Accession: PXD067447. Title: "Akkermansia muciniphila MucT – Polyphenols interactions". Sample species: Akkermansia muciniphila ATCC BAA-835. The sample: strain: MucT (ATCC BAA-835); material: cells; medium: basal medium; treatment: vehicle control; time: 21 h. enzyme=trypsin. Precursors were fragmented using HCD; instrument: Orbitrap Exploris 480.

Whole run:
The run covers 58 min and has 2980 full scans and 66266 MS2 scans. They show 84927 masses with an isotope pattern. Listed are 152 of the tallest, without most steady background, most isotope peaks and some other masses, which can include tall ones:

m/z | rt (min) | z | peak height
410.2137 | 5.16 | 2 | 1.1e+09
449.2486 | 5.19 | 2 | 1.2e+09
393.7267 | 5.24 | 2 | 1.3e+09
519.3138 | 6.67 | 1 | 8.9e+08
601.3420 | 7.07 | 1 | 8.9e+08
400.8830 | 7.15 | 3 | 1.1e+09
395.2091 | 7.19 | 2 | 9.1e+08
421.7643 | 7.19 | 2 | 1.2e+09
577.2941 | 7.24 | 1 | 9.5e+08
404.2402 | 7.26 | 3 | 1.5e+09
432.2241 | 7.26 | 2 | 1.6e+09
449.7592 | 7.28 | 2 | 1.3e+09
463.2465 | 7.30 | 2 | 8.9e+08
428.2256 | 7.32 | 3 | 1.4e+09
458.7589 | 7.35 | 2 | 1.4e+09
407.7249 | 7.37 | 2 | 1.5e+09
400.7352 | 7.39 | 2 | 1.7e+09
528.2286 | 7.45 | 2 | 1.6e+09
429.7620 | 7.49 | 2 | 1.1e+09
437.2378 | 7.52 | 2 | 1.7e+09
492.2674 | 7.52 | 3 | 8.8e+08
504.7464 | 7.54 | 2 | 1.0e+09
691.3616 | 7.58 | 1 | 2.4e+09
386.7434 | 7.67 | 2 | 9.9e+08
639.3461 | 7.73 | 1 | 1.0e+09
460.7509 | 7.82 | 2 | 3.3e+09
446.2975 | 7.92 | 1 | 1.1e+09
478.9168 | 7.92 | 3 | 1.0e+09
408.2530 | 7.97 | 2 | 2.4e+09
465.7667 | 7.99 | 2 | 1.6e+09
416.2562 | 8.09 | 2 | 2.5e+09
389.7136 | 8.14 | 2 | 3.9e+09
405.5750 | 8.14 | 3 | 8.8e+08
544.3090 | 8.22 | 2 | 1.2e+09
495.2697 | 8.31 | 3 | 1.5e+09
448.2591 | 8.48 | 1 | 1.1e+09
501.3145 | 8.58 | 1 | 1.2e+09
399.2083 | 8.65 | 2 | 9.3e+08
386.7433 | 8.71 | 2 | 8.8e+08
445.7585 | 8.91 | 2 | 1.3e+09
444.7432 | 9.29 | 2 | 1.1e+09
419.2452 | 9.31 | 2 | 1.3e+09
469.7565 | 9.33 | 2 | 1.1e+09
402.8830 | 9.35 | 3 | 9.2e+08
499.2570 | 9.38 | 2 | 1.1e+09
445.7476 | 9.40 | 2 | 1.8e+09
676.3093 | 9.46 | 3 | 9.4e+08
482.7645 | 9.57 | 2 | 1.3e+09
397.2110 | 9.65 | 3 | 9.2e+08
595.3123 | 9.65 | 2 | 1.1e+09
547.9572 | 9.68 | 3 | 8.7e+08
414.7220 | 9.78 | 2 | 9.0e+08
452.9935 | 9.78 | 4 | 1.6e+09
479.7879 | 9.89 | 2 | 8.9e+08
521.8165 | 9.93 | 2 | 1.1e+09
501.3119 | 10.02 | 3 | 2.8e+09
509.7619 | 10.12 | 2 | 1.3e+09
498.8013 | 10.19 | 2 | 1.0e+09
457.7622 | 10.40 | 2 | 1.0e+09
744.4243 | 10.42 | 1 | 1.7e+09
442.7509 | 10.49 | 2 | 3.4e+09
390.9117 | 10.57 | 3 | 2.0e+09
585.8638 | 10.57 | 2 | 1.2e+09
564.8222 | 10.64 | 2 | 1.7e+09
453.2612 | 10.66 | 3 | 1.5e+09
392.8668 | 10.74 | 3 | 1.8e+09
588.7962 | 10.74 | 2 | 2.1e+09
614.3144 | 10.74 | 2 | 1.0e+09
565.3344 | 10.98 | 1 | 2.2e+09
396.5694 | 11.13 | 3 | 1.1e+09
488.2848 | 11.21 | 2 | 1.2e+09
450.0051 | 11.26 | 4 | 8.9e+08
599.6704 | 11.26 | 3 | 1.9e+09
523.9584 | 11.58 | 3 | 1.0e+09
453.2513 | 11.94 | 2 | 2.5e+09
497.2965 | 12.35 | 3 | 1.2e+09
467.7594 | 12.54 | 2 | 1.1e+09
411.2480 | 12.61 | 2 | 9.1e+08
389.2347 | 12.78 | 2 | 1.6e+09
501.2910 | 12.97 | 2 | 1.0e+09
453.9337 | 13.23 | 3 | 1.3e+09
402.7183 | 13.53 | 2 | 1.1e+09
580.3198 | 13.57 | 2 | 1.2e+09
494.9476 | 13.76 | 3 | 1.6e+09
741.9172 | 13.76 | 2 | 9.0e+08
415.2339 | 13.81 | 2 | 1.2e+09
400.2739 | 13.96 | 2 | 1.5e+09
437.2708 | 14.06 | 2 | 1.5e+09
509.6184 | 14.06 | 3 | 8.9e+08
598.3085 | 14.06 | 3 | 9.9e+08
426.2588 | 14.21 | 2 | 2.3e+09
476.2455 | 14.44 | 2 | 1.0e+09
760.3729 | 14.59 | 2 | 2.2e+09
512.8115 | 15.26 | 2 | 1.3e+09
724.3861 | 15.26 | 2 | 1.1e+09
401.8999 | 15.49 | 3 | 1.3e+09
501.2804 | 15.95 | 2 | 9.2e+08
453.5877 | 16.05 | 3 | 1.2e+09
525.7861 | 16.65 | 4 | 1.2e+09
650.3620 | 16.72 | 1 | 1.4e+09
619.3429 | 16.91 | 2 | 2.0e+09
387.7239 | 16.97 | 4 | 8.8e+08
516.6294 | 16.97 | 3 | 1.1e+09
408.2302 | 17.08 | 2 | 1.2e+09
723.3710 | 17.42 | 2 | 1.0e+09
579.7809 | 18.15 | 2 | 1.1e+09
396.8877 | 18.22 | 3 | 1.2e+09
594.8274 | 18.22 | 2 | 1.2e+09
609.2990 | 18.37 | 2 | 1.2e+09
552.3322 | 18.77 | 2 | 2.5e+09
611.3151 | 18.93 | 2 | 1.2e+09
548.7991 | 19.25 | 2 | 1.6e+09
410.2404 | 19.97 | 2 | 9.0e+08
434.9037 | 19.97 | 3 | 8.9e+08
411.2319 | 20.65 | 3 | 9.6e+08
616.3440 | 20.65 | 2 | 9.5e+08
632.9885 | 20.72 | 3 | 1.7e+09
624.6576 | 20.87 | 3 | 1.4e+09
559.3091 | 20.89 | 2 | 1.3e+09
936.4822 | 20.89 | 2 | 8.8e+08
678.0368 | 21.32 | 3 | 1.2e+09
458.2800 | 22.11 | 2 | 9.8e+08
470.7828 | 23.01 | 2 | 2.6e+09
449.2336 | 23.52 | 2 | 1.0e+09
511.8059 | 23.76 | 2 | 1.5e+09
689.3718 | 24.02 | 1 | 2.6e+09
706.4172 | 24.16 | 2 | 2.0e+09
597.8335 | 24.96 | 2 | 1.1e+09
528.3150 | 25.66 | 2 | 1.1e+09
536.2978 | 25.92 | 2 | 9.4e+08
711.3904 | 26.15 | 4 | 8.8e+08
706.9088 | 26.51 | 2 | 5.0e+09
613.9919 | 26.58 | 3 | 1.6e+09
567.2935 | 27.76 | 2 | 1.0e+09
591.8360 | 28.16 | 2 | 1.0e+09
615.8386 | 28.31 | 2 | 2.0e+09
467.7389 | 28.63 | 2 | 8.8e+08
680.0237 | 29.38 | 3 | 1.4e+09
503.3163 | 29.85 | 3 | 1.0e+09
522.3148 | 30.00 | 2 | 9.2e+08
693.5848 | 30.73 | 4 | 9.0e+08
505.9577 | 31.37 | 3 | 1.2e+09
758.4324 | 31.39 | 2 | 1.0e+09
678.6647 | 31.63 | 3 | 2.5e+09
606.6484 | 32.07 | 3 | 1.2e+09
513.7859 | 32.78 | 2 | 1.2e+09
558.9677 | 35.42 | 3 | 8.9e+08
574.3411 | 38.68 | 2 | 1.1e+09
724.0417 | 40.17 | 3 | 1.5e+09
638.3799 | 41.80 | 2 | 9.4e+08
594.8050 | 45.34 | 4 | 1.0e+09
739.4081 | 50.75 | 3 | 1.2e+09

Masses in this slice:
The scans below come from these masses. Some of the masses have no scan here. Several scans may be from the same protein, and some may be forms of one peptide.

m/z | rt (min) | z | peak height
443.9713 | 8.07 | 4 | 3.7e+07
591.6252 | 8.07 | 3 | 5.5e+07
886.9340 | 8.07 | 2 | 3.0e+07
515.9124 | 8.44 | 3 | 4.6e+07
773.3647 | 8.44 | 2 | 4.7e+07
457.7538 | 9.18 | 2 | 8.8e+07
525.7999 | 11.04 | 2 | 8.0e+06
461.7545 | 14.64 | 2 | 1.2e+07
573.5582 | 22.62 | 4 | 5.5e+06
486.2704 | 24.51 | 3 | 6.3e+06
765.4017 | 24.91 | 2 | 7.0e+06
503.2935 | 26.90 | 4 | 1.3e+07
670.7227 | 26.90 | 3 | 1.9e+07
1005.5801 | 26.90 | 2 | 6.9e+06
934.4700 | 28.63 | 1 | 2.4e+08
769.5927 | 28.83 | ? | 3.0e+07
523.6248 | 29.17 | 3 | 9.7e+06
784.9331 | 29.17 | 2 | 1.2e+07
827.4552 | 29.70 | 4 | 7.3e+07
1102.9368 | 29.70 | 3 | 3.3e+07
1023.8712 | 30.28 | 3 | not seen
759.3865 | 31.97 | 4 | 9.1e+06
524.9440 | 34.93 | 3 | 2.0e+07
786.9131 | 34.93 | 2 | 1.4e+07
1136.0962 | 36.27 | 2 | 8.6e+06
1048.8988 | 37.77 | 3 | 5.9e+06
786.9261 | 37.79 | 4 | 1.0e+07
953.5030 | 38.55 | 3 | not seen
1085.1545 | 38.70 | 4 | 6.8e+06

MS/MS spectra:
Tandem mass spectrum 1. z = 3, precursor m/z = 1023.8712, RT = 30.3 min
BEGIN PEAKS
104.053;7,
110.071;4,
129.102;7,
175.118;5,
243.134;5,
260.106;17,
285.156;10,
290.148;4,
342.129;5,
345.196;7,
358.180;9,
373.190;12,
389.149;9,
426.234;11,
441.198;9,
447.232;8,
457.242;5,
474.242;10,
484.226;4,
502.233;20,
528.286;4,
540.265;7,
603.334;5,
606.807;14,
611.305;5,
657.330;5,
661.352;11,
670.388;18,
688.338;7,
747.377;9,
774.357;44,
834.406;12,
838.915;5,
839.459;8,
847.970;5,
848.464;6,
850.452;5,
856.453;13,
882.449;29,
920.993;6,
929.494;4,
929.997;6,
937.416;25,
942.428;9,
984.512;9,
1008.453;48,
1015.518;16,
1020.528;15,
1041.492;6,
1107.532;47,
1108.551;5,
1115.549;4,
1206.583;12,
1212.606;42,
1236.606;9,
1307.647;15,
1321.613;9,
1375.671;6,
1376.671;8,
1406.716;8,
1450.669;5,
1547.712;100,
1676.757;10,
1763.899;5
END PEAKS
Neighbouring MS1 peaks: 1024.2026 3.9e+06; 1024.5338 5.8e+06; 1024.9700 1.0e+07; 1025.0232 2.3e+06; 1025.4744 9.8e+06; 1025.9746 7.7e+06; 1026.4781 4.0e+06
Ranked matches:
1) QKHLKFDVILANGTEYPMQGEPVAIDR 0.45
2) QKHIKFDVILANGTEYPMQGEPVAIDR 0.45
Leucine and isoleucine cannot be told apart here.
From: Efflux transporter, RND family, MFP subunit (Amuc_2041, B2UP80)
Peaks accounted for (first sequence): immonium M at 104.053, immonium H at 110.071, y1 at 175.118, y2 at 290.148, y4-NH3 at 457.242, y11^2 at 606.807, y6 at 670.388, y12^2 at 688.338, b15-NH3^2 at 839.459, b15^2 at 847.970, b15^2 isotope at 848.464, y8 at 856.453, b16^2 at 929.494, b16^2 isotope at 929.997, y9 at 984.512, y10 at 1115.549, y11 at 1212.606, y12 at 1375.671, y12 isotope at 1376.671

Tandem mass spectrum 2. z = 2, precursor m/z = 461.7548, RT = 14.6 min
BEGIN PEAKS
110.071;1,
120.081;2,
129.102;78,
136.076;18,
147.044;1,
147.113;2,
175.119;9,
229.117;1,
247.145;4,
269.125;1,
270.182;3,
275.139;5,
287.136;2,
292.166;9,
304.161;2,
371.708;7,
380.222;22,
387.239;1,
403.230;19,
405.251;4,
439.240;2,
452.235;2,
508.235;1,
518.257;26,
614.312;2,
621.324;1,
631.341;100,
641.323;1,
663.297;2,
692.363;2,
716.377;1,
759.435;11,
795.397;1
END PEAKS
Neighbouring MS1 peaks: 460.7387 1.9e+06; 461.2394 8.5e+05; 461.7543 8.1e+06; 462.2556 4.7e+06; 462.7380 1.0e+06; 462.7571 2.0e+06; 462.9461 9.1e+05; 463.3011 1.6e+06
Ranked matches:
1) YKLDVER 0.99
From: Efflux transporter, RND family, MFP subunit (Amuc_2041, B2UP80)
Peaks accounted for: immonium Y at 136.076, y1 at 175.119, int LD at 229.117, b2-NH3 at 275.139, y2-NH3 at 287.136, b2 at 292.166, y2 at 304.161, y6-NH3^2 at 371.708, y6^2 at 380.222, b3-H2O at 387.239, y3 at 403.230, b3 at 405.251, y4 at 518.257, y5-NH3 at 614.312, y5 at 631.341, y6 at 759.435

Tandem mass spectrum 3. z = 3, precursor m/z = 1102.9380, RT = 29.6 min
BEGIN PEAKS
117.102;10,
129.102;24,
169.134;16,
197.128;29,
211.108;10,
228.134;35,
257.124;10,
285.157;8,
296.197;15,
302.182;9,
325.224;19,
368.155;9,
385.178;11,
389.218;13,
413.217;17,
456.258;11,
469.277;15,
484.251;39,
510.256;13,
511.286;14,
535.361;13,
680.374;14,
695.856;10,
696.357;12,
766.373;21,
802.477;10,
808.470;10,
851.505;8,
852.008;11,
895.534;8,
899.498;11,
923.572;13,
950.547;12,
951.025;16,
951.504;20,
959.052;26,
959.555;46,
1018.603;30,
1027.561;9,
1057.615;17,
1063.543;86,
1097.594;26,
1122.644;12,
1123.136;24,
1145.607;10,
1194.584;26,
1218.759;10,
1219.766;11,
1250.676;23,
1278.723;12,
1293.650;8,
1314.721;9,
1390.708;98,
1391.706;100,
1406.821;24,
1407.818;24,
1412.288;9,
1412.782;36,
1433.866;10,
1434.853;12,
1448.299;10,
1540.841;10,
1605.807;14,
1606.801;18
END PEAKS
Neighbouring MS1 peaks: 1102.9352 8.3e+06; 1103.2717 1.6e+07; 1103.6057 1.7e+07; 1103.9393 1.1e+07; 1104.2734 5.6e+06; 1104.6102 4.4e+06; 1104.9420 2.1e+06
Ranked matches:
1) VQGQAPVKPLPYKPVVSQPVMPSIGAQSFEK 0.99
From: Efflux transporter, RND family, MFP subunit (Amuc_2041, B2UP80)
Peaks accounted for: y1-H2O at 129.102, int PV-CO at 169.134, int PV at 197.128, b2-NH3 at 211.108, b2 at 228.134, int GQA at 257.124, b3 at 285.157, int PVV at 296.197, int PVK at 325.224, int PYK at 389.218, b4 at 413.217, a5 at 456.258, b5 at 484.251, y4 at 510.256, int PVVSQ at 511.286, int PVKPL at 535.361, b7 at 680.374, y13^2 at 695.856, y13^2 isotope at 696.357, y7 at 766.373, b8 at 808.470, b16^2 at 851.505, b16^2 isotope at 852.008, b18-NH3^2 at 950.547, b18^2 at 959.052, b18^2 isotope at 959.555, b10 at 1018.603, y10 at 1063.543, b21^2 at 1122.644, b21^2 isotope at 1123.136, y11 at 1194.584, b12 at 1278.723, y12 at 1293.650, y13 at 1390.708, y13 isotope at 1391.706, b13 at 1406.821, b13 isotope at 1407.818, y26^2 at 1412.288, y15 at 1605.807, y15 isotope at 1606.801

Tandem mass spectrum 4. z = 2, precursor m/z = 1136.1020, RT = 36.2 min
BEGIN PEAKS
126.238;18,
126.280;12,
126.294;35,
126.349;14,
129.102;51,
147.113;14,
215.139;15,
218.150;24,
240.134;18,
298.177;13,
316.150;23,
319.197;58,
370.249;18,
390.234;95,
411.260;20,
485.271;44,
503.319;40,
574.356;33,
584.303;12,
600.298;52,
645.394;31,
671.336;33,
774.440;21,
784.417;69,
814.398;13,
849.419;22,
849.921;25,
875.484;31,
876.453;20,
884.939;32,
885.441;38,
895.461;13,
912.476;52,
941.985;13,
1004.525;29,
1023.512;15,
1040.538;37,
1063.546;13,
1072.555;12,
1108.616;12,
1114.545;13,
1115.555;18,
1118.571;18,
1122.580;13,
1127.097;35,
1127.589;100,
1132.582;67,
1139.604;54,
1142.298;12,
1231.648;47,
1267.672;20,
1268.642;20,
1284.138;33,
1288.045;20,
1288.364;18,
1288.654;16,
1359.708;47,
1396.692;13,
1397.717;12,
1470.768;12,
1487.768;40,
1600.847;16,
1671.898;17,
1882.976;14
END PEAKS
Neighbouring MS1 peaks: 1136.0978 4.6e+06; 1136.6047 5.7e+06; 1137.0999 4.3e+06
Ranked matches:
1) KQLDDALQQVQETEAAIATAK 0.99
From: Efflux transporter, RND family, MFP subunit (Amuc_2041, B2UP80)
Peaks accounted for: y1-H2O at 129.102, y1 at 147.113, y2 at 218.150, b2-NH3 at 240.134, y3 at 319.197, b3 at 370.249, y4 at 390.234, b4 at 485.271, y5 at 503.319, y6 at 574.356, b5 at 600.298, y7 at 645.394, b6 at 671.336, y8 at 774.440, b7 at 784.417, b15^2 at 849.419, b15^2 isotope at 849.921, y9 at 875.484, b16^2 at 884.939, y17-NH3^2 at 885.441, b8 at 912.476, y10 at 1004.525, b9-NH3 at 1023.512, b9 at 1040.538, y11-NH3 at 1115.555, b10-NH3 at 1122.580, p-H2O^2 at 1127.097, p-NH3^2 at 1127.589, y11 at 1132.582, b10 at 1139.604, y12 at 1231.648, b11 at 1267.672, y13 at 1359.708, b12 at 1396.692, y14 at 1487.768, y15 at 1600.847, y16 at 1671.898

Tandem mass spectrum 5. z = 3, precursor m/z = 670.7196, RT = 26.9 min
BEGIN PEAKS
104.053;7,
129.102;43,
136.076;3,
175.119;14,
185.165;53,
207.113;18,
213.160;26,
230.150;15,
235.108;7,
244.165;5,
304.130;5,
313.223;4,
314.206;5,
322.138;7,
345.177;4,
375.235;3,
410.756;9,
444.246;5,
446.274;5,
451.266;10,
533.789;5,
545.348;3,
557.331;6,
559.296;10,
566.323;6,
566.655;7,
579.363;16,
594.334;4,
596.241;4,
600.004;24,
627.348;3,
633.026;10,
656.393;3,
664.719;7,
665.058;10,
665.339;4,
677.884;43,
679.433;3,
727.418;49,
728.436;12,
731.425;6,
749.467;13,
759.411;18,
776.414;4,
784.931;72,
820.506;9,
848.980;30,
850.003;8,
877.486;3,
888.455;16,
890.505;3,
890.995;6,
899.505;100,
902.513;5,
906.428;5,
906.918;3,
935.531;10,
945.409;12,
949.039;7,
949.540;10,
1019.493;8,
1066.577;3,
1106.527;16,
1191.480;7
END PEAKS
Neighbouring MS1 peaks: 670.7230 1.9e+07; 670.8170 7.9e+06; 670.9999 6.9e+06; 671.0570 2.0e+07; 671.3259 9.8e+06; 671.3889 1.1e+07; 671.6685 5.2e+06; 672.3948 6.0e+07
Ranked matches:
1) LVTKDVPIRQEWVGTLR 0.99
From: Efflux transporter, RND family, MFP subunit (Amuc_2041, B2UP80)
Peaks accounted for: y1 at 175.119, a2 at 185.165, b2 at 213.160, int TK at 230.150, b3 at 314.206, int TKD at 345.177, int VTKD at 444.246, y4 at 446.274, b5 at 557.331, y14^3 at 566.323, y14^3 isotope at 566.655, y15^3 at 600.004, y16^3 at 633.026, b6 at 656.393, p-H2O^3 at 664.719, p-H2O^3 isotope at 665.058, y11^2 at 677.884, y12^2 at 727.418, y6 at 731.425, y13-NH3^2 at 776.414, y13^2 at 784.931, y14^2 at 848.980, y15-H2O^2 at 890.505, y15-NH3^2 at 890.995, y15^2 at 899.505, y16^2 at 949.039, y16^2 isotope at 949.540
Probable co-eluting peptide: KALNECNGDMDAAVKYLR (3+), giving b3 at 313.223, y3 at 451.266, y4 at 579.363, y6 at 749.467, y7 at 820.506, y8 at 935.531, b9 at 945.409, y9 at 1066.577, b11 at 1191.480

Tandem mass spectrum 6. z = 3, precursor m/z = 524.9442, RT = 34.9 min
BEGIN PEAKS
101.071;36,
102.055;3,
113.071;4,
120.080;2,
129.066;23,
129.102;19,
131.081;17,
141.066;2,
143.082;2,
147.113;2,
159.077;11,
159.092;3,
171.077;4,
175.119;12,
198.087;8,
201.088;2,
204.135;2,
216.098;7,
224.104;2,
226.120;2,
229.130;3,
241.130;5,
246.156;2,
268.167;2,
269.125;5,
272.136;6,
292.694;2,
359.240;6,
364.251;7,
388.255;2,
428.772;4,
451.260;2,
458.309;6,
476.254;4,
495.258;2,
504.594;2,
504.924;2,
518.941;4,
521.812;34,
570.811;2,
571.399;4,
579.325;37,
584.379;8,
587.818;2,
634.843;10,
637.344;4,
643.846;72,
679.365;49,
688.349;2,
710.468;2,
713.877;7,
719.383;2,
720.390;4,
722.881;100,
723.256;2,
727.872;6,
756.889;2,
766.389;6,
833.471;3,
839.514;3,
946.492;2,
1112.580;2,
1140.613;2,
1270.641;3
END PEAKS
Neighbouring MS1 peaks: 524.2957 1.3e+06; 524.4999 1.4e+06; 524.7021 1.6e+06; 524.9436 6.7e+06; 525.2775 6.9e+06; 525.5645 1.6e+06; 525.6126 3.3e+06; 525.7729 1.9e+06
Ranked matches:
1) GASAEDWERIVLAR 0.99
From: Uncharacterized protein (Amuc_1786, B2UMP8)
Peaks accounted for: a2 at 101.071, immonium E at 102.055, b2 at 129.066, int AS-CO at 131.081, int AS-H2O at 141.066, int AS at 159.077, immonium W at 159.092, y1 at 175.119, b3-H2O at 198.087, int AE at 201.088, b3 at 216.098, y2-NH3 at 229.130, y2 at 246.156, b4-H2O at 269.125, y3 at 359.240, y6^2 at 364.251, y7^2 at 428.772, y4 at 458.309, p-H2O^3 at 518.941, y8^2 at 521.812, y9-NH3^2 at 570.811, y5 at 571.399, y9^2 at 579.325, y10-H2O^2 at 634.843, y10^2 at 643.846, y11^2 at 679.365, y6-NH3 at 710.468, y12-H2O^2 at 713.877, y12^2 at 722.881, y7-NH3 at 839.514, y9-NH3 at 1140.613

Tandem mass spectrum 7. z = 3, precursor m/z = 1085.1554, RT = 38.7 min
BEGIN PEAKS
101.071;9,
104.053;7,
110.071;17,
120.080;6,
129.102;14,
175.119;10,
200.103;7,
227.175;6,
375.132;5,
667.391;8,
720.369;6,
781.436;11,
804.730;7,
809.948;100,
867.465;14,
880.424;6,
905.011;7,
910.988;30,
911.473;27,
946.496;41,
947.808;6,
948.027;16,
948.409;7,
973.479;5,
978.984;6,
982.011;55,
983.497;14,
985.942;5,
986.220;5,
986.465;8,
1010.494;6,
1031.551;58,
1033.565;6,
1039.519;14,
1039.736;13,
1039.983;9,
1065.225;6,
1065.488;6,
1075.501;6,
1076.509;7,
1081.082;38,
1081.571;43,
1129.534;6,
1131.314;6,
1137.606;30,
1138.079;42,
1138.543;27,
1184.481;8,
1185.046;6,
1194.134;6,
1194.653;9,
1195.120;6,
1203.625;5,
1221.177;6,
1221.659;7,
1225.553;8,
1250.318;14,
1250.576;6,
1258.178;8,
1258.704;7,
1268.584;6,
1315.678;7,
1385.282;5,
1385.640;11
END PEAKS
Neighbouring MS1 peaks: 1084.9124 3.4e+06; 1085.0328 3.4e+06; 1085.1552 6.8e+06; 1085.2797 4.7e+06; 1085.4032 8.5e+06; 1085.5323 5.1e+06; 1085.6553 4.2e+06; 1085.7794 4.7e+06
Ranked matches: no reliable match

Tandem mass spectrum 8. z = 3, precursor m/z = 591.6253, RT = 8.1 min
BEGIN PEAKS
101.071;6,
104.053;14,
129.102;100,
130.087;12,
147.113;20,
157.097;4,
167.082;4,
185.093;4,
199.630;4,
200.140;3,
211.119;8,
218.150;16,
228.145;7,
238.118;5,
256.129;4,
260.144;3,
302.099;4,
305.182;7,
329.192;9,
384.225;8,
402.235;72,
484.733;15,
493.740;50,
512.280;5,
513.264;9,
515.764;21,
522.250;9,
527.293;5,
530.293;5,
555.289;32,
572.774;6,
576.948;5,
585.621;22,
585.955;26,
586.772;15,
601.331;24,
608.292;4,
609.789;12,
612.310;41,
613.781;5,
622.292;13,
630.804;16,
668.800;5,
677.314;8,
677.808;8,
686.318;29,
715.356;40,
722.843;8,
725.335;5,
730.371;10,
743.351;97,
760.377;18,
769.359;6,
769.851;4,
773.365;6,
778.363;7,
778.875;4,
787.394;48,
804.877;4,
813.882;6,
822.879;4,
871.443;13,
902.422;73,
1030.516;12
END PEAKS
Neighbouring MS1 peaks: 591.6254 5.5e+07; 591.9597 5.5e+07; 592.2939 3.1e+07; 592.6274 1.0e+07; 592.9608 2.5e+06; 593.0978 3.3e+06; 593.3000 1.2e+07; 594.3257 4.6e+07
Ranked matches:
1) ARTPEGMKDGEAQPSAK 0.99
From: Efflux transporter, RND family, MFP subunit (Amuc_2041, B2UP80)
Peaks accounted for: immonium Q at 101.071, immonium M at 104.053, y1-H2O at 129.102, y1-NH3 at 130.087, y1 at 147.113, int PS-CO at 157.097, int PS-H2O at 167.082, int PS at 185.093, y2-H2O at 200.140, b2-NH3 at 211.119, y2 at 218.150, b2 at 228.145, int PSA-H2O at 238.118, int PSA at 256.129, int MK at 260.144, int DGE at 302.099, y3 at 305.182, b3 at 329.192, y4-H2O at 384.225, y4 at 402.235, b9-H2O^2 at 484.733, b9^2 at 493.740, y5-H2O at 512.280, y5-NH3 at 513.264, y10^2 at 515.764, b10^2 at 522.250, a5 at 527.293, y5 at 530.293, b5 at 555.289, y11-NH3^2 at 572.774, p-H2O^3 at 585.621, p-NH3^3 at 585.955, b11^2 at 586.772, y6 at 601.331, y12^2 at 609.789, b6 at 612.310, b12-NH3^2 at 613.781, b12^2 at 622.292, b13-H2O^2 at 677.314, b13-NH3^2 at 677.808, b13^2 at 686.318, a7 at 715.356, y14^2 at 722.843, b7-H2O at 725.335, y7 at 730.371, b7 at 743.351, b15-H2O^2 at 769.359, b15-NH3^2 at 769.851, y15^2 at 773.365, b15^2 at 778.363, y8 at 787.394, b16-H2O^2 at 804.877, b16^2 at 813.882, b8 at 871.443, y9 at 902.422, y10 at 1030.516

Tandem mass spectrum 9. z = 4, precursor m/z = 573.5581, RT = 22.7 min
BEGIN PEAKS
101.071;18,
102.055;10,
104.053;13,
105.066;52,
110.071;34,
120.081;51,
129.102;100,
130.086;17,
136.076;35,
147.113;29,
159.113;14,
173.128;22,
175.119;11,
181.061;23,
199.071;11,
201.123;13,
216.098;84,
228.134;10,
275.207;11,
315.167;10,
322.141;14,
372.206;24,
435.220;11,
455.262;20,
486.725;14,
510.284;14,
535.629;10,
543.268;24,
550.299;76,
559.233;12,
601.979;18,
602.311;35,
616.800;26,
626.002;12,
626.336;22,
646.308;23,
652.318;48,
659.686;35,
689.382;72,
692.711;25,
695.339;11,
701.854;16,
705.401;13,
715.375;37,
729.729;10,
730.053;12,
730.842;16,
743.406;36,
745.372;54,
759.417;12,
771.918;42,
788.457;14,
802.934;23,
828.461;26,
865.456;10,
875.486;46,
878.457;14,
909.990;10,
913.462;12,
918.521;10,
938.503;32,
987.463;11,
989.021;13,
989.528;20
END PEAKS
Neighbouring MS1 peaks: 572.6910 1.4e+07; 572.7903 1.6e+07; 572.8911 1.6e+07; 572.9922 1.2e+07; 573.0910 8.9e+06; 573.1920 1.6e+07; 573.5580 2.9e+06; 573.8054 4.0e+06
Ranked matches:
1) SQVTGYLLSKDYRDGAYVKK 0.99
From: Efflux transporter, RND family, MFP subunit (Amuc_2041, B2UP80)
Peaks accounted for: immonium Q at 101.071, y1-H2O at 129.102, y1-NH3 at 130.086, immonium Y at 136.076, y1 at 147.113, b2-NH3 at 199.071, b2 at 216.098, y2 at 275.207, b3 at 315.167, int TGY at 322.141, int TGYL at 435.220, y9^2 at 550.299, y16^3 at 626.002, y16^3 isotope at 626.336, y17^3 at 659.686, y18^3 at 692.711, y12^2 at 715.375, y13^2 at 771.918, y14^2 at 828.461, y15^2 at 909.990, y8-H2O at 918.521, y16^2 at 938.503, y17^2 at 989.021, y17^2 isotope at 989.528
Probable co-eluting peptide: TAKTEDVVSVGDVVTAK (3+), giving b6 at 646.308, y7 at 689.382, b7 at 745.372, y8 at 788.457, y9 at 875.486

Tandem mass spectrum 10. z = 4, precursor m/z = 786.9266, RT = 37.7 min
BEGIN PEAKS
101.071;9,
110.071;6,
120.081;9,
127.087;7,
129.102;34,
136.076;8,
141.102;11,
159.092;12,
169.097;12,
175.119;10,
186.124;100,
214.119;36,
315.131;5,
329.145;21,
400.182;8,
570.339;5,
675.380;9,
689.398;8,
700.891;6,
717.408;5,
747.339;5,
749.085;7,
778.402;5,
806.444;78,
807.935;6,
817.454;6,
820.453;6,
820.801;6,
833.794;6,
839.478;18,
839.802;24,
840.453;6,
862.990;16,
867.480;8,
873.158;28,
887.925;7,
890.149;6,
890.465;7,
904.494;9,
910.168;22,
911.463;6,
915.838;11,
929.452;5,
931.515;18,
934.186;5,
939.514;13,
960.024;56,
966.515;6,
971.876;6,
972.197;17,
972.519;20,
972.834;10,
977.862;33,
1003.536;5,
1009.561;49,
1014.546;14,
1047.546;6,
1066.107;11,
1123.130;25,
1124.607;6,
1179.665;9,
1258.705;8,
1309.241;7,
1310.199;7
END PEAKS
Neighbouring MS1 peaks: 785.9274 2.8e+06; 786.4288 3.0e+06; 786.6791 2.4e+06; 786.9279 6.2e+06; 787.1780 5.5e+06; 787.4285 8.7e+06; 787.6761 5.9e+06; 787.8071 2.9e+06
Ranked matches:
1) NVDAQTGTINIVGHIPNPNLTLRPGMFVR 0.99
From: Efflux transporter, RND family, MFP subunit (Amuc_2041, B2UP80)
Peaks accounted for: immonium Q at 101.071, immonium H at 110.071, immonium F at 120.081, y1 at 175.119, a2 at 186.124, b2 at 214.119, int DAQ at 315.131, b3 at 329.145, b4 at 400.182, y12^2 at 700.891, y20^3 at 749.085, y14^2 at 806.444, y22^3 at 820.453, y23^3 at 839.478, y15^2 at 862.990, y24^3 at 873.158, y25^3 at 915.838, y16^2 at 931.515, y26^3 at 939.514, y17^2 at 960.024, y27^3 at 977.862, y18^2 at 1009.561, y19^2 at 1066.107, y20^2 at 1123.130, y21^2 at 1179.665, y23^2 at 1258.705, y24^2 at 1309.241

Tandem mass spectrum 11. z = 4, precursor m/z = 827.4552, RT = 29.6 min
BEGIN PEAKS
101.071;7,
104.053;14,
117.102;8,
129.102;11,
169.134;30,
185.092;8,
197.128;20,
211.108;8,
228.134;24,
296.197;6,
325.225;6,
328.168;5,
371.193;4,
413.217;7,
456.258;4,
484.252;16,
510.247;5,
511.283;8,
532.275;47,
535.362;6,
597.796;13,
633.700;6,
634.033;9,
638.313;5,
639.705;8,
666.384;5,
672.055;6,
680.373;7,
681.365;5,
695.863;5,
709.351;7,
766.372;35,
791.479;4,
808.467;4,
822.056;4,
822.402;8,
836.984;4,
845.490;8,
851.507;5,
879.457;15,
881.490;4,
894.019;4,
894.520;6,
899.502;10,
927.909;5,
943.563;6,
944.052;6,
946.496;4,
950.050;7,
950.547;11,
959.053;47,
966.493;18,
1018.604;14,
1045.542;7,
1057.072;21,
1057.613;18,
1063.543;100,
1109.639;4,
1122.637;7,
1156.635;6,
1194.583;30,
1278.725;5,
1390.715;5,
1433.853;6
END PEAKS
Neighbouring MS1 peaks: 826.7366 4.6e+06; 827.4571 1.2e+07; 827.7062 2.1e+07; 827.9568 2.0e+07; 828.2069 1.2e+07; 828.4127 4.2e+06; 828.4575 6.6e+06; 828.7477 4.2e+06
Same neutral mass as scan 3, in a different charge state and at about the same time. The peaks in common include that scan's b16^2, b18^2, b21^2, y7, y10, y11, y13 and y13^2.
Ranked matches:
1) VQGQAPVKPLPYKPVVSQPVMPSIGAQSFEK 0.99
From: Efflux transporter, RND family, MFP subunit (Amuc_2041, B2UP80)
Peaks accounted for: immonium Q at 101.071, immonium M at 104.053, y1-H2O at 129.102, int PV-CO at 169.134, int PS at 185.092, int PV at 197.128, b2-NH3 at 211.108, b2 at 228.134, int PVV at 296.197, int PVK at 325.225, int PVM at 328.168, b4 at 413.217, a5 at 456.258, b5 at 484.252, y10^2 at 532.275, int PVKPL at 535.362, y11^2 at 597.796, y5 at 638.313, b18^3 at 639.705, b19^3 at 672.055, b7 at 680.373, y13^2 at 695.863, y6 at 709.351, y7 at 766.372, b8 at 808.467, b16^2 at 851.507, y8 at 879.457, b18-H2O^2 at 950.050, b18-NH3^2 at 950.547, b18^2 at 959.053, y9 at 966.493, b10 at 1018.604, y10 at 1063.543, b21^2 at 1122.637, y11 at 1194.583, b12 at 1278.725, y13 at 1390.715

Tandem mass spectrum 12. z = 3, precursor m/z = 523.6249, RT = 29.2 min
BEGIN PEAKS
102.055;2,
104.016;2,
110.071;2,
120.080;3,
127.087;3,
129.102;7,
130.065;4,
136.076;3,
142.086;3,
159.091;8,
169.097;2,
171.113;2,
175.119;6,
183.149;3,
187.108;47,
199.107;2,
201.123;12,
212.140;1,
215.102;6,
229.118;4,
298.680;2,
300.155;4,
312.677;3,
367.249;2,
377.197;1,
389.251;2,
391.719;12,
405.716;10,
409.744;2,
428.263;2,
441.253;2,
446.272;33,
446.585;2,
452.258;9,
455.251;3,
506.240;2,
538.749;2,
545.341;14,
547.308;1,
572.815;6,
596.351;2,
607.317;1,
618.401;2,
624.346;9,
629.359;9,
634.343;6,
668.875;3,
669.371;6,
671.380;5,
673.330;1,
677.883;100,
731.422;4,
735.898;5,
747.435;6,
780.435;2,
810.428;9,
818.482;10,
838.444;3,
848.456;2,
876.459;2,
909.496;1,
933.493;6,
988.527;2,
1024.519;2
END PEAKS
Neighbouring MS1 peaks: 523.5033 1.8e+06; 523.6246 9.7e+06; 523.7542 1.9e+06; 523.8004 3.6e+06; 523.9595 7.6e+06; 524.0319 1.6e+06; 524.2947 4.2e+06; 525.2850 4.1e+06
Compared with scan 5, this peptide measures about 441.28 Da lighter. Shared peaks include scan 5's y1, y4, y6 and y11^2. Moved by the same mass: scan 5's b6 to 215.102 (b2 here).
Ranked matches:
1) DVPIRQEWVGTLR 0.99
From: Efflux transporter, RND family, MFP subunit (Amuc_2041, B2UP80)
Peaks accounted for: immonium E at 102.055, immonium W at 159.091, y1 at 175.119, a2 at 187.108, b2 at 215.102, y3 at 389.251, y4-H2O at 428.263, y4 at 446.272, y11^3 at 452.258, y5 at 545.341, y9^2 at 572.815, int PIRQE at 624.346, y10^2 at 629.359, y11-H2O^2 at 668.875, y11-NH3^2 at 669.371, y11^2 at 677.883, y6 at 731.422, int PIRQEW at 810.428, b7 at 838.444, y8 at 988.527, b8 at 1024.519

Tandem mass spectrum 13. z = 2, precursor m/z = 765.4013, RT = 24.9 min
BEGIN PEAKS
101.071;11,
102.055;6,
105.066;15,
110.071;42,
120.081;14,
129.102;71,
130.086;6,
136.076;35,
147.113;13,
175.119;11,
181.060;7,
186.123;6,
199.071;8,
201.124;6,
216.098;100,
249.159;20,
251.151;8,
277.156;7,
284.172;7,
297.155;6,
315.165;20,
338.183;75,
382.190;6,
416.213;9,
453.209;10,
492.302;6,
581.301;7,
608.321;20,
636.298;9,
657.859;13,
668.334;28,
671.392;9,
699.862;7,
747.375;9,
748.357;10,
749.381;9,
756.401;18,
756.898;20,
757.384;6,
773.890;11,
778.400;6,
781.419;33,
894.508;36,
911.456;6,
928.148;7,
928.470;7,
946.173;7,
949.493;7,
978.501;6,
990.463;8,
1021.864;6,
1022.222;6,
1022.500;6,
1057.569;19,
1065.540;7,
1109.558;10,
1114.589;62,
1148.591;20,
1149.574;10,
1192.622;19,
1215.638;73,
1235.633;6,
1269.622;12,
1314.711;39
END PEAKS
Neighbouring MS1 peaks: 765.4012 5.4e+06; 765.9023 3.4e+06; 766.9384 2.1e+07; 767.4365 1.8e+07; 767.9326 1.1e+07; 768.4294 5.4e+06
Relative to scan 9, this peptide measures about 761.42 Da lighter. Shared peaks include that scan's b2 and b3. Moved by the same mass, divided by the ion's charge: scan 9's y17^2 to 608.321 (y10^2 here).
Ranked matches:
1) SQVTGYLLSKDYR 0.99
From: Efflux transporter, RND family, MFP subunit (Amuc_2041, B2UP80)
Peaks accounted for: immonium Q at 101.071, immonium Y at 136.076, y1 at 175.119, b2-NH3 at 199.071, int VT at 201.124, b2 at 216.098, int YL-CO at 249.159, int YL at 277.156, b3-H2O at 297.155, b3 at 315.165, y2 at 338.183, b4 at 416.213, y3 at 453.209, y4 at 581.301, y10^2 at 608.321, b6 at 636.298, y11^2 at 657.859, y5 at 668.334, b7 at 749.381, p-H2O^2 at 756.401, p-H2O^2 isotope at 756.898, y6 at 781.419, y7 at 894.508, b9 at 949.493, y8 at 1057.569, y9 at 1114.589, b11 at 1192.622, y10 at 1215.638, y11 at 1314.711

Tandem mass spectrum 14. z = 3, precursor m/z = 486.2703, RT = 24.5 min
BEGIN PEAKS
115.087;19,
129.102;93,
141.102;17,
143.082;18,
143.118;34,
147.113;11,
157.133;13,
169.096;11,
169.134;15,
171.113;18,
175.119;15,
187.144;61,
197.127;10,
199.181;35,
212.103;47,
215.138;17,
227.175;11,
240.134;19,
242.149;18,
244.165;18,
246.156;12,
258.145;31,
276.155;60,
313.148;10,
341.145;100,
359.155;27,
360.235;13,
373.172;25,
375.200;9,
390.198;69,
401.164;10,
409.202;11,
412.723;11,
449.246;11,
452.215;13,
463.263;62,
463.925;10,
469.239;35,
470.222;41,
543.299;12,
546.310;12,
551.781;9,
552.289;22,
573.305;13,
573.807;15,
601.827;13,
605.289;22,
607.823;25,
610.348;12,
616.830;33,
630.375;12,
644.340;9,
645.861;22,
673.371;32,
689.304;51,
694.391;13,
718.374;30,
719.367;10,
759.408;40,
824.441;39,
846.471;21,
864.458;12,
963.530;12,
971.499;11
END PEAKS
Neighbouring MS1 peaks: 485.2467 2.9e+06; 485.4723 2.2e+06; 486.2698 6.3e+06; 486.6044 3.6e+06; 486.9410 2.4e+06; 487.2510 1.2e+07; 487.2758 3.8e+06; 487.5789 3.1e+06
Ranked matches:
1) GLAIATLKPECGGAR 0.80
2) GLALATLKPECGGAR 0.10
Leucine and isoleucine cannot be told apart here.
From: Uncharacterized protein (Amuc_1786, B2UMP8)
Peaks accounted for (first sequence): a2 at 143.118, b2 at 171.113, y1 at 175.119, b3 at 242.149, y2 at 246.156, y8^2 at 409.202, y11^2 at 551.781, y7 at 689.304

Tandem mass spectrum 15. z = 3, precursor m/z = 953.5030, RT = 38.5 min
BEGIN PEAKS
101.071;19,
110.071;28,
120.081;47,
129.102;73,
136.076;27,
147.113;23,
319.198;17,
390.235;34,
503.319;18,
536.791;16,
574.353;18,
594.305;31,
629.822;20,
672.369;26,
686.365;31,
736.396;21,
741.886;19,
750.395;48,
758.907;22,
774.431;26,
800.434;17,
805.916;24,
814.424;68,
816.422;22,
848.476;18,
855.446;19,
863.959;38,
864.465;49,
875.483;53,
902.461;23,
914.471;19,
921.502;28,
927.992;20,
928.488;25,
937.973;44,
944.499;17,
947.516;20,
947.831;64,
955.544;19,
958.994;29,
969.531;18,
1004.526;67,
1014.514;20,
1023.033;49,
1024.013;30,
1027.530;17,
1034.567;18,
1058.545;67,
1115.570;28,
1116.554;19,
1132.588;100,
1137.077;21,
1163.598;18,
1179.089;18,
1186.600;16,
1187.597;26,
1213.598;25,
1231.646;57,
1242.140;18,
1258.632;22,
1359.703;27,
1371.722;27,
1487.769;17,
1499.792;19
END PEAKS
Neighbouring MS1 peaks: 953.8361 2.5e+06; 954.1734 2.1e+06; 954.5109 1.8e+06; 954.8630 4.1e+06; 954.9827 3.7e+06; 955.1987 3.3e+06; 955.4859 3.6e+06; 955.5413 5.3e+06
Against scan 4, the neutral mass is about 587.30 Da heavier. Shared peaks include that scan's y6, y8, y9, y10, y11, y12, y13 and y14. Shifted by that mass: scan 4's b5 to 1187.597 (b11 here), b6 to 1258.632 (b12 here), b7 to 1371.722 (b13 here), b8 to 1499.792 (b14 here).
Ranked matches:
1) TGSVSRKQLDDALQQVQETEAAIATAK 0.99
From: Efflux transporter, RND family, MFP subunit (Amuc_2041, B2UP80)
Peaks accounted for: immonium Q at 101.071, y1-H2O at 129.102, y1 at 147.113, y3 at 319.198, y4 at 390.235, y5 at 503.319, b10^2 at 536.791, y6 at 574.353, b11^2 at 594.305, b12^2 at 629.822, b13^2 at 686.365, b14-NH3^2 at 741.886, b14^2 at 750.395, y8 at 774.431, b15-NH3^2 at 805.916, b15^2 at 814.424, b16-NH3^2 at 855.446, b16^2 at 863.959, b16^2 isotope at 864.465, y9 at 875.483, b17^2 at 927.992, b17^2 isotope at 928.488, p-NH3^3 at 947.831, y10 at 1004.526, y11 at 1132.588, b11 at 1187.597, y12 at 1231.646, b12 at 1258.632, y13 at 1359.703, b13 at 1371.722, y14 at 1487.769, b14 at 1499.792

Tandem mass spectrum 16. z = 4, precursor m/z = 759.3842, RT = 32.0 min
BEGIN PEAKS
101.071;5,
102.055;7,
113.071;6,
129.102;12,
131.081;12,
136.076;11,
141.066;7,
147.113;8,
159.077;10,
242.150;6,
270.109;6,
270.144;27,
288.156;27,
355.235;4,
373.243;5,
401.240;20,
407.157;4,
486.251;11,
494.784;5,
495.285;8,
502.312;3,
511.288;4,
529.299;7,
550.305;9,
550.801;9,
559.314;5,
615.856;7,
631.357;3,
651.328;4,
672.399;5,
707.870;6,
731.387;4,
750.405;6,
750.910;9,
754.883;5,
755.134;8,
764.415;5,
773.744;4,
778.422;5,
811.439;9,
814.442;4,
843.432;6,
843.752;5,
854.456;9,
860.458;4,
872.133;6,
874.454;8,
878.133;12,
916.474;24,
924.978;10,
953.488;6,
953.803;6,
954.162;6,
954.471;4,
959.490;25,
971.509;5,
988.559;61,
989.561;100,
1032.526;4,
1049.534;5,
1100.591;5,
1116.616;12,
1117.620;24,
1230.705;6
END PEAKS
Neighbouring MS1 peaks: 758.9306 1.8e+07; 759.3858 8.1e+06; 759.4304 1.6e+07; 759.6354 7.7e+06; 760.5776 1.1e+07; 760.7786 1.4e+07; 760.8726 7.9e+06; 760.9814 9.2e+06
Ranked matches:
1) GTEDAEIRSQVTGYLLSKDYRDGAYVK 0.99
From: Efflux transporter, RND family, MFP subunit (Amuc_2041, B2UP80)
Peaks accounted for: immonium Q at 101.071, immonium E at 102.055, y1-H2O at 129.102, a2 at 131.081, immonium Y at 136.076, b2-H2O at 141.066, y1 at 147.113, b2 at 159.077, b3-H2O at 270.109, y7^3 at 270.144, int DGAY at 407.157, y8^2 at 486.251, y11^2 at 651.328, y12^2 at 707.870, p-H2O^4 at 754.883, p-NH3^4 at 755.134, y13^2 at 764.415, y20^3 at 773.744, y21^3 at 811.439, y22^3 at 854.456, y15^2 at 874.454, y23^3 at 878.133, y24^3 at 916.474, y16^2 at 924.978, y8-H2O at 953.488, y8-NH3 at 954.471, y25^3 at 959.490, y8 at 971.509, b19^2 at 1032.526
Probable co-eluting peptide: SSLLQPLFEQARK (2+), giving b3 at 288.156, b4 at 401.240, y4 at 502.312, b5 at 529.299, y5 at 631.357, y6 at 778.422, y8 at 988.559, y9 at 1116.616

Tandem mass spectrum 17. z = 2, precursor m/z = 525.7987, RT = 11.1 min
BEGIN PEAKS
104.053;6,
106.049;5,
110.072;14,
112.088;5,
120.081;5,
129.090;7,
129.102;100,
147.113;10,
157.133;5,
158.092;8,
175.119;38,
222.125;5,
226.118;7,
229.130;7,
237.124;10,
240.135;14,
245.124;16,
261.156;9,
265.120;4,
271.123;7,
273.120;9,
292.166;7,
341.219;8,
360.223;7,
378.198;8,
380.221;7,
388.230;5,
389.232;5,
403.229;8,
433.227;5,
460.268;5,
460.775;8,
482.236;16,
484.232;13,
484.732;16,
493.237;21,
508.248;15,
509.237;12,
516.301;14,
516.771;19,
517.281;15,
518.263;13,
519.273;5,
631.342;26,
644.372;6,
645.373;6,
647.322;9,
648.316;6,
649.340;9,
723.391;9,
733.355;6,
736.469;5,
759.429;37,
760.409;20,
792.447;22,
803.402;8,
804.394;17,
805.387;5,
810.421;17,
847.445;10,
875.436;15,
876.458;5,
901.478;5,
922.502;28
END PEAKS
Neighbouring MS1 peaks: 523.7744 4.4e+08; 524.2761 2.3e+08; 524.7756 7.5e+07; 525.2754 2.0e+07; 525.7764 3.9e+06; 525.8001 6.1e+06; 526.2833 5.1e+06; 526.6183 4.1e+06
Compared with scan 2, this peptide measures about 128.09 Da heavier. Shared peaks include that scan's y1, y3, y4, y5, y6 and y6^2.
Ranked matches:
1) KYKLDVER 0.90
From: Efflux transporter, RND family, MFP subunit (Amuc_2041, B2UP80)
Peaks accounted for: immonium R-NH3 at 112.088, y1-NH3 at 158.092, y1 at 175.119, b2 at 292.166, y6^2 at 380.221, y3 at 403.229, p-NH3^2 at 517.281, y4 at 518.263, y5 at 631.342, y6 at 759.429, y7 at 922.502

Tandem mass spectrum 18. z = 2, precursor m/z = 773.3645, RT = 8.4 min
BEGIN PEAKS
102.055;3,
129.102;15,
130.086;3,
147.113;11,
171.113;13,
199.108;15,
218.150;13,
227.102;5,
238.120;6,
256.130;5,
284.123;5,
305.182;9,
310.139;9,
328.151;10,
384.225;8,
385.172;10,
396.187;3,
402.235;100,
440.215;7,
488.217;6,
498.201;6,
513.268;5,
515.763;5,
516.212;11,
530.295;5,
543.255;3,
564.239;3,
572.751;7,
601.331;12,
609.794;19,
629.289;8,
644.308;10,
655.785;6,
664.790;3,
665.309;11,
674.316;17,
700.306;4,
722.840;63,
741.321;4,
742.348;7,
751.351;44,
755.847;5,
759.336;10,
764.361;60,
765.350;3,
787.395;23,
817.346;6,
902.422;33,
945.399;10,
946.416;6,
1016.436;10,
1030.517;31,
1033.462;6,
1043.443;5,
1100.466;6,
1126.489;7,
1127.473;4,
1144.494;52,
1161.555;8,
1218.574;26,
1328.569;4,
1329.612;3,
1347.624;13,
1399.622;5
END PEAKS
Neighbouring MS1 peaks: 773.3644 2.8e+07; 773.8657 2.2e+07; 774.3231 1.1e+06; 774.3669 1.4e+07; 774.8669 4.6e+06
Relative to scan 8, the neutral mass is about 227.14 Da lighter. The peaks in common include that scan's y5, y6, y8, y9, y10, y10^2, y12^2 and y14^2. Moved by the same mass, divided by the ion's charge: that scan's b5 to 328.151 (b3 here), b6 to 385.172 (b4 here), b7 to 516.212 (b5 here), b8 to 644.308 (b6 here), b13^2 to 572.751 (b11^2 here).
Ranked matches:
1) TPEGMKDGEAQPSAK 0.99
From: Efflux transporter, RND family, MFP subunit (Amuc_2041, B2UP80)
Peaks accounted for: immonium E at 102.055, y1-H2O at 129.102, y1-NH3 at 130.086, y1 at 147.113, a2 at 171.113, b2 at 199.108, y2 at 218.150, int PE at 227.102, int PSA-H2O at 238.120, int PSA at 256.130, int PEG at 284.123, y3 at 305.182, b3-H2O at 310.139, b3 at 328.151, y4-H2O at 384.225, b4 at 385.172, y4 at 402.235, a5 at 488.217, b5-H2O at 498.201, y5-NH3 at 513.268, y10^2 at 515.763, b5 at 516.212, y5 at 530.295, b11-NH3^2 at 564.239, b11^2 at 572.751, y6 at 601.331, y12^2 at 609.794, b6 at 644.308, b13-H2O^2 at 655.785, b13^2 at 664.790, y13-H2O^2 at 665.309, y13^2 at 674.316, b14^2 at 700.306, y14^2 at 722.840, b7-H2O at 741.321, b7 at 759.336, p-H2O^2 at 764.361, y8 at 787.395, y9 at 902.422, b9 at 945.399, b10 at 1016.436, y10 at 1030.517, b11-H2O at 1126.489, b11-NH3 at 1127.473, b11 at 1144.494, y11 at 1161.555, y12 at 1218.574, b13 at 1328.569, y13-H2O at 1329.612, y13 at 1347.624, b14 at 1399.622

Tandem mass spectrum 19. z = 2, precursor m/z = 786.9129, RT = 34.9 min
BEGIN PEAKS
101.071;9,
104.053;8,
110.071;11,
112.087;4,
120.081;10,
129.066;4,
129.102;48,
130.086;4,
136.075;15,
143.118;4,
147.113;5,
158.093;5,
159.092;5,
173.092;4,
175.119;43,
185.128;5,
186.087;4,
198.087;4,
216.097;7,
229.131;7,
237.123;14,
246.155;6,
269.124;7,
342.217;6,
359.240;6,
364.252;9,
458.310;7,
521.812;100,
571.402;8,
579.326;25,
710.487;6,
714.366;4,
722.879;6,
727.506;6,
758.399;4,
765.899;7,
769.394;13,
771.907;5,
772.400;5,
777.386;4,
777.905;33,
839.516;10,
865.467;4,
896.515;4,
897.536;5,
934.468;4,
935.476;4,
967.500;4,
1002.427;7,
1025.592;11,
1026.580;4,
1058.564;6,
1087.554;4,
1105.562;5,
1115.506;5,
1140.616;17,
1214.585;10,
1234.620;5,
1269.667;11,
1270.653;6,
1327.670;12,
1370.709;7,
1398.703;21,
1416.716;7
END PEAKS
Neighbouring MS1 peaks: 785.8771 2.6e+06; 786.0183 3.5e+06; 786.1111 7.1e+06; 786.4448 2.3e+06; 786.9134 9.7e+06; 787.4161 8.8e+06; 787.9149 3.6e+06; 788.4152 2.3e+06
The same neutral mass as scan 6, at another charge and at about the same time. The peaks in common include scan 6's b3, y1, y2, y3, y4, y8^2, y9^2 and y12^2.
Ranked matches:
1) GASAEDWERIVLAR 0.99
From: Uncharacterized protein (Amuc_1786, B2UMP8)
Peaks accounted for: a2 at 101.071, immonium R-NH3 at 112.087, b2 at 129.066, y1-NH3 at 158.093, immonium W at 159.092, y1 at 175.119, int LA at 185.128, b3-H2O at 198.087, b3 at 216.097, y2-NH3 at 229.131, y2 at 246.155, b4-H2O at 269.124, y3-NH3 at 342.217, y3 at 359.240, y4 at 458.310, y8^2 at 521.812, y9^2 at 579.326, y12-NH3^2 at 714.366, y12^2 at 722.879, y13^2 at 758.399, p-H2O^2 at 777.905, y7-NH3 at 839.516, b9 at 1002.427, y8-NH3 at 1025.592, b10 at 1115.506, y9-NH3 at 1140.616, b11 at 1214.585, y10-NH3 at 1269.667, b12 at 1327.670, a13 at 1370.709, b13 at 1398.703

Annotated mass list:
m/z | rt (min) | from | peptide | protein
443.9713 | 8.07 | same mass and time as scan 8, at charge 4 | ARTPEGMKDGEAQPSAK | Efflux transporter, RND family, MFP subunit (B2UP80)
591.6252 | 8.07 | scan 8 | ARTPEGMKDGEAQPSAK | Efflux transporter, RND family, MFP subunit (B2UP80)
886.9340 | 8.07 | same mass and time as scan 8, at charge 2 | ARTPEGMKDGEAQPSAK | Efflux transporter, RND family, MFP subunit (B2UP80)
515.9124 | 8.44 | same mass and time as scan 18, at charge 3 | TPEGMKDGEAQPSAK | Efflux transporter, RND family, MFP subunit (B2UP80)
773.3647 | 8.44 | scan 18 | TPEGMKDGEAQPSAK | Efflux transporter, RND family, MFP subunit (B2UP80)
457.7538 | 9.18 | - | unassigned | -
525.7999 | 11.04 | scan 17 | KYKLDVER | Efflux transporter, RND family, MFP subunit (B2UP80)
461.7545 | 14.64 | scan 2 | YKLDVER | Efflux transporter, RND family, MFP subunit (B2UP80)
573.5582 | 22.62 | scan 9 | SQVTGYLLSKDYRDGAYVKK | Efflux transporter, RND family, MFP subunit (B2UP80)
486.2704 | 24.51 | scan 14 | GLAIATLKPECGGAR (I or L uncertain) | Uncharacterized protein (B2UMP8)
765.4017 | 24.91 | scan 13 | SQVTGYLLSKDYR | Efflux transporter, RND family, MFP subunit (B2UP80)
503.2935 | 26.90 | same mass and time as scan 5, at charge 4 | LVTKDVPIRQEWVGTLR | Efflux transporter, RND family, MFP subunit (B2UP80)
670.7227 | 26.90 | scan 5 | LVTKDVPIRQEWVGTLR | Efflux transporter, RND family, MFP subunit (B2UP80)
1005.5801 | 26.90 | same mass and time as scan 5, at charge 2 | LVTKDVPIRQEWVGTLR | Efflux transporter, RND family, MFP subunit (B2UP80)
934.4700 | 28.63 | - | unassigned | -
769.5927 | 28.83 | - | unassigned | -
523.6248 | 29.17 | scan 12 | DVPIRQEWVGTLR | Efflux transporter, RND family, MFP subunit (B2UP80)
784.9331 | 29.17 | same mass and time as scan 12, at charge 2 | DVPIRQEWVGTLR | Efflux transporter, RND family, MFP subunit (B2UP80)
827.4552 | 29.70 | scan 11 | VQGQAPVKPLPYKPVVSQPVMPSIGAQSFEK | Efflux transporter, RND family, MFP subunit (B2UP80)
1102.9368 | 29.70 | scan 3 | VQGQAPVKPLPYKPVVSQPVMPSIGAQSFEK | Efflux transporter, RND family, MFP subunit (B2UP80)
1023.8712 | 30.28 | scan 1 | QKHLKFDVILANGTEYPMQGEPVAIDR (I or L uncertain) | Efflux transporter, RND family, MFP subunit (B2UP80)
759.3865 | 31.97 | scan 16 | GTEDAEIRSQVTGYLLSKDYRDGAYVK | Efflux transporter, RND family, MFP subunit (B2UP80)
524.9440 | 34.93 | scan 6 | GASAEDWERIVLAR | Uncharacterized protein (B2UMP8)
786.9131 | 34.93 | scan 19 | GASAEDWERIVLAR | Uncharacterized protein (B2UMP8)
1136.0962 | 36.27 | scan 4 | KQLDDALQQVQETEAAIATAK | Efflux transporter, RND family, MFP subunit (B2UP80)
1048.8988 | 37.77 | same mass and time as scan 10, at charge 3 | NVDAQTGTINIVGHIPNPNLTLRPGMFVR | Efflux transporter, RND family, MFP subunit (B2UP80)
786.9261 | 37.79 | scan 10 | NVDAQTGTINIVGHIPNPNLTLRPGMFVR | Efflux transporter, RND family, MFP subunit (B2UP80)
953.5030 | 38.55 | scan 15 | TGSVSRKQLDDALQQVQETEAAIATAK | Efflux transporter, RND family, MFP subunit (B2UP80)
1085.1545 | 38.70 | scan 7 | unassigned | -

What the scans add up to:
- Scans 1, 2, 3, 4, 5, 8, 9, 10, 11, 12, 13, 15, 16, 17 and 18: 14 peptides of Efflux transporter, RND family, MFP subunit (Amuc_2041, B2UP80). These scans cover residues 47-91, 123-130, 137-163, 236-291 and 372-419 of its 419 residues.
- Scans 6, 14 and 19: 2 peptides of Uncharacterized protein (Amuc_1786, B2UMP8). These scans cover residues 68-81 and 206-220 of its 278 residues.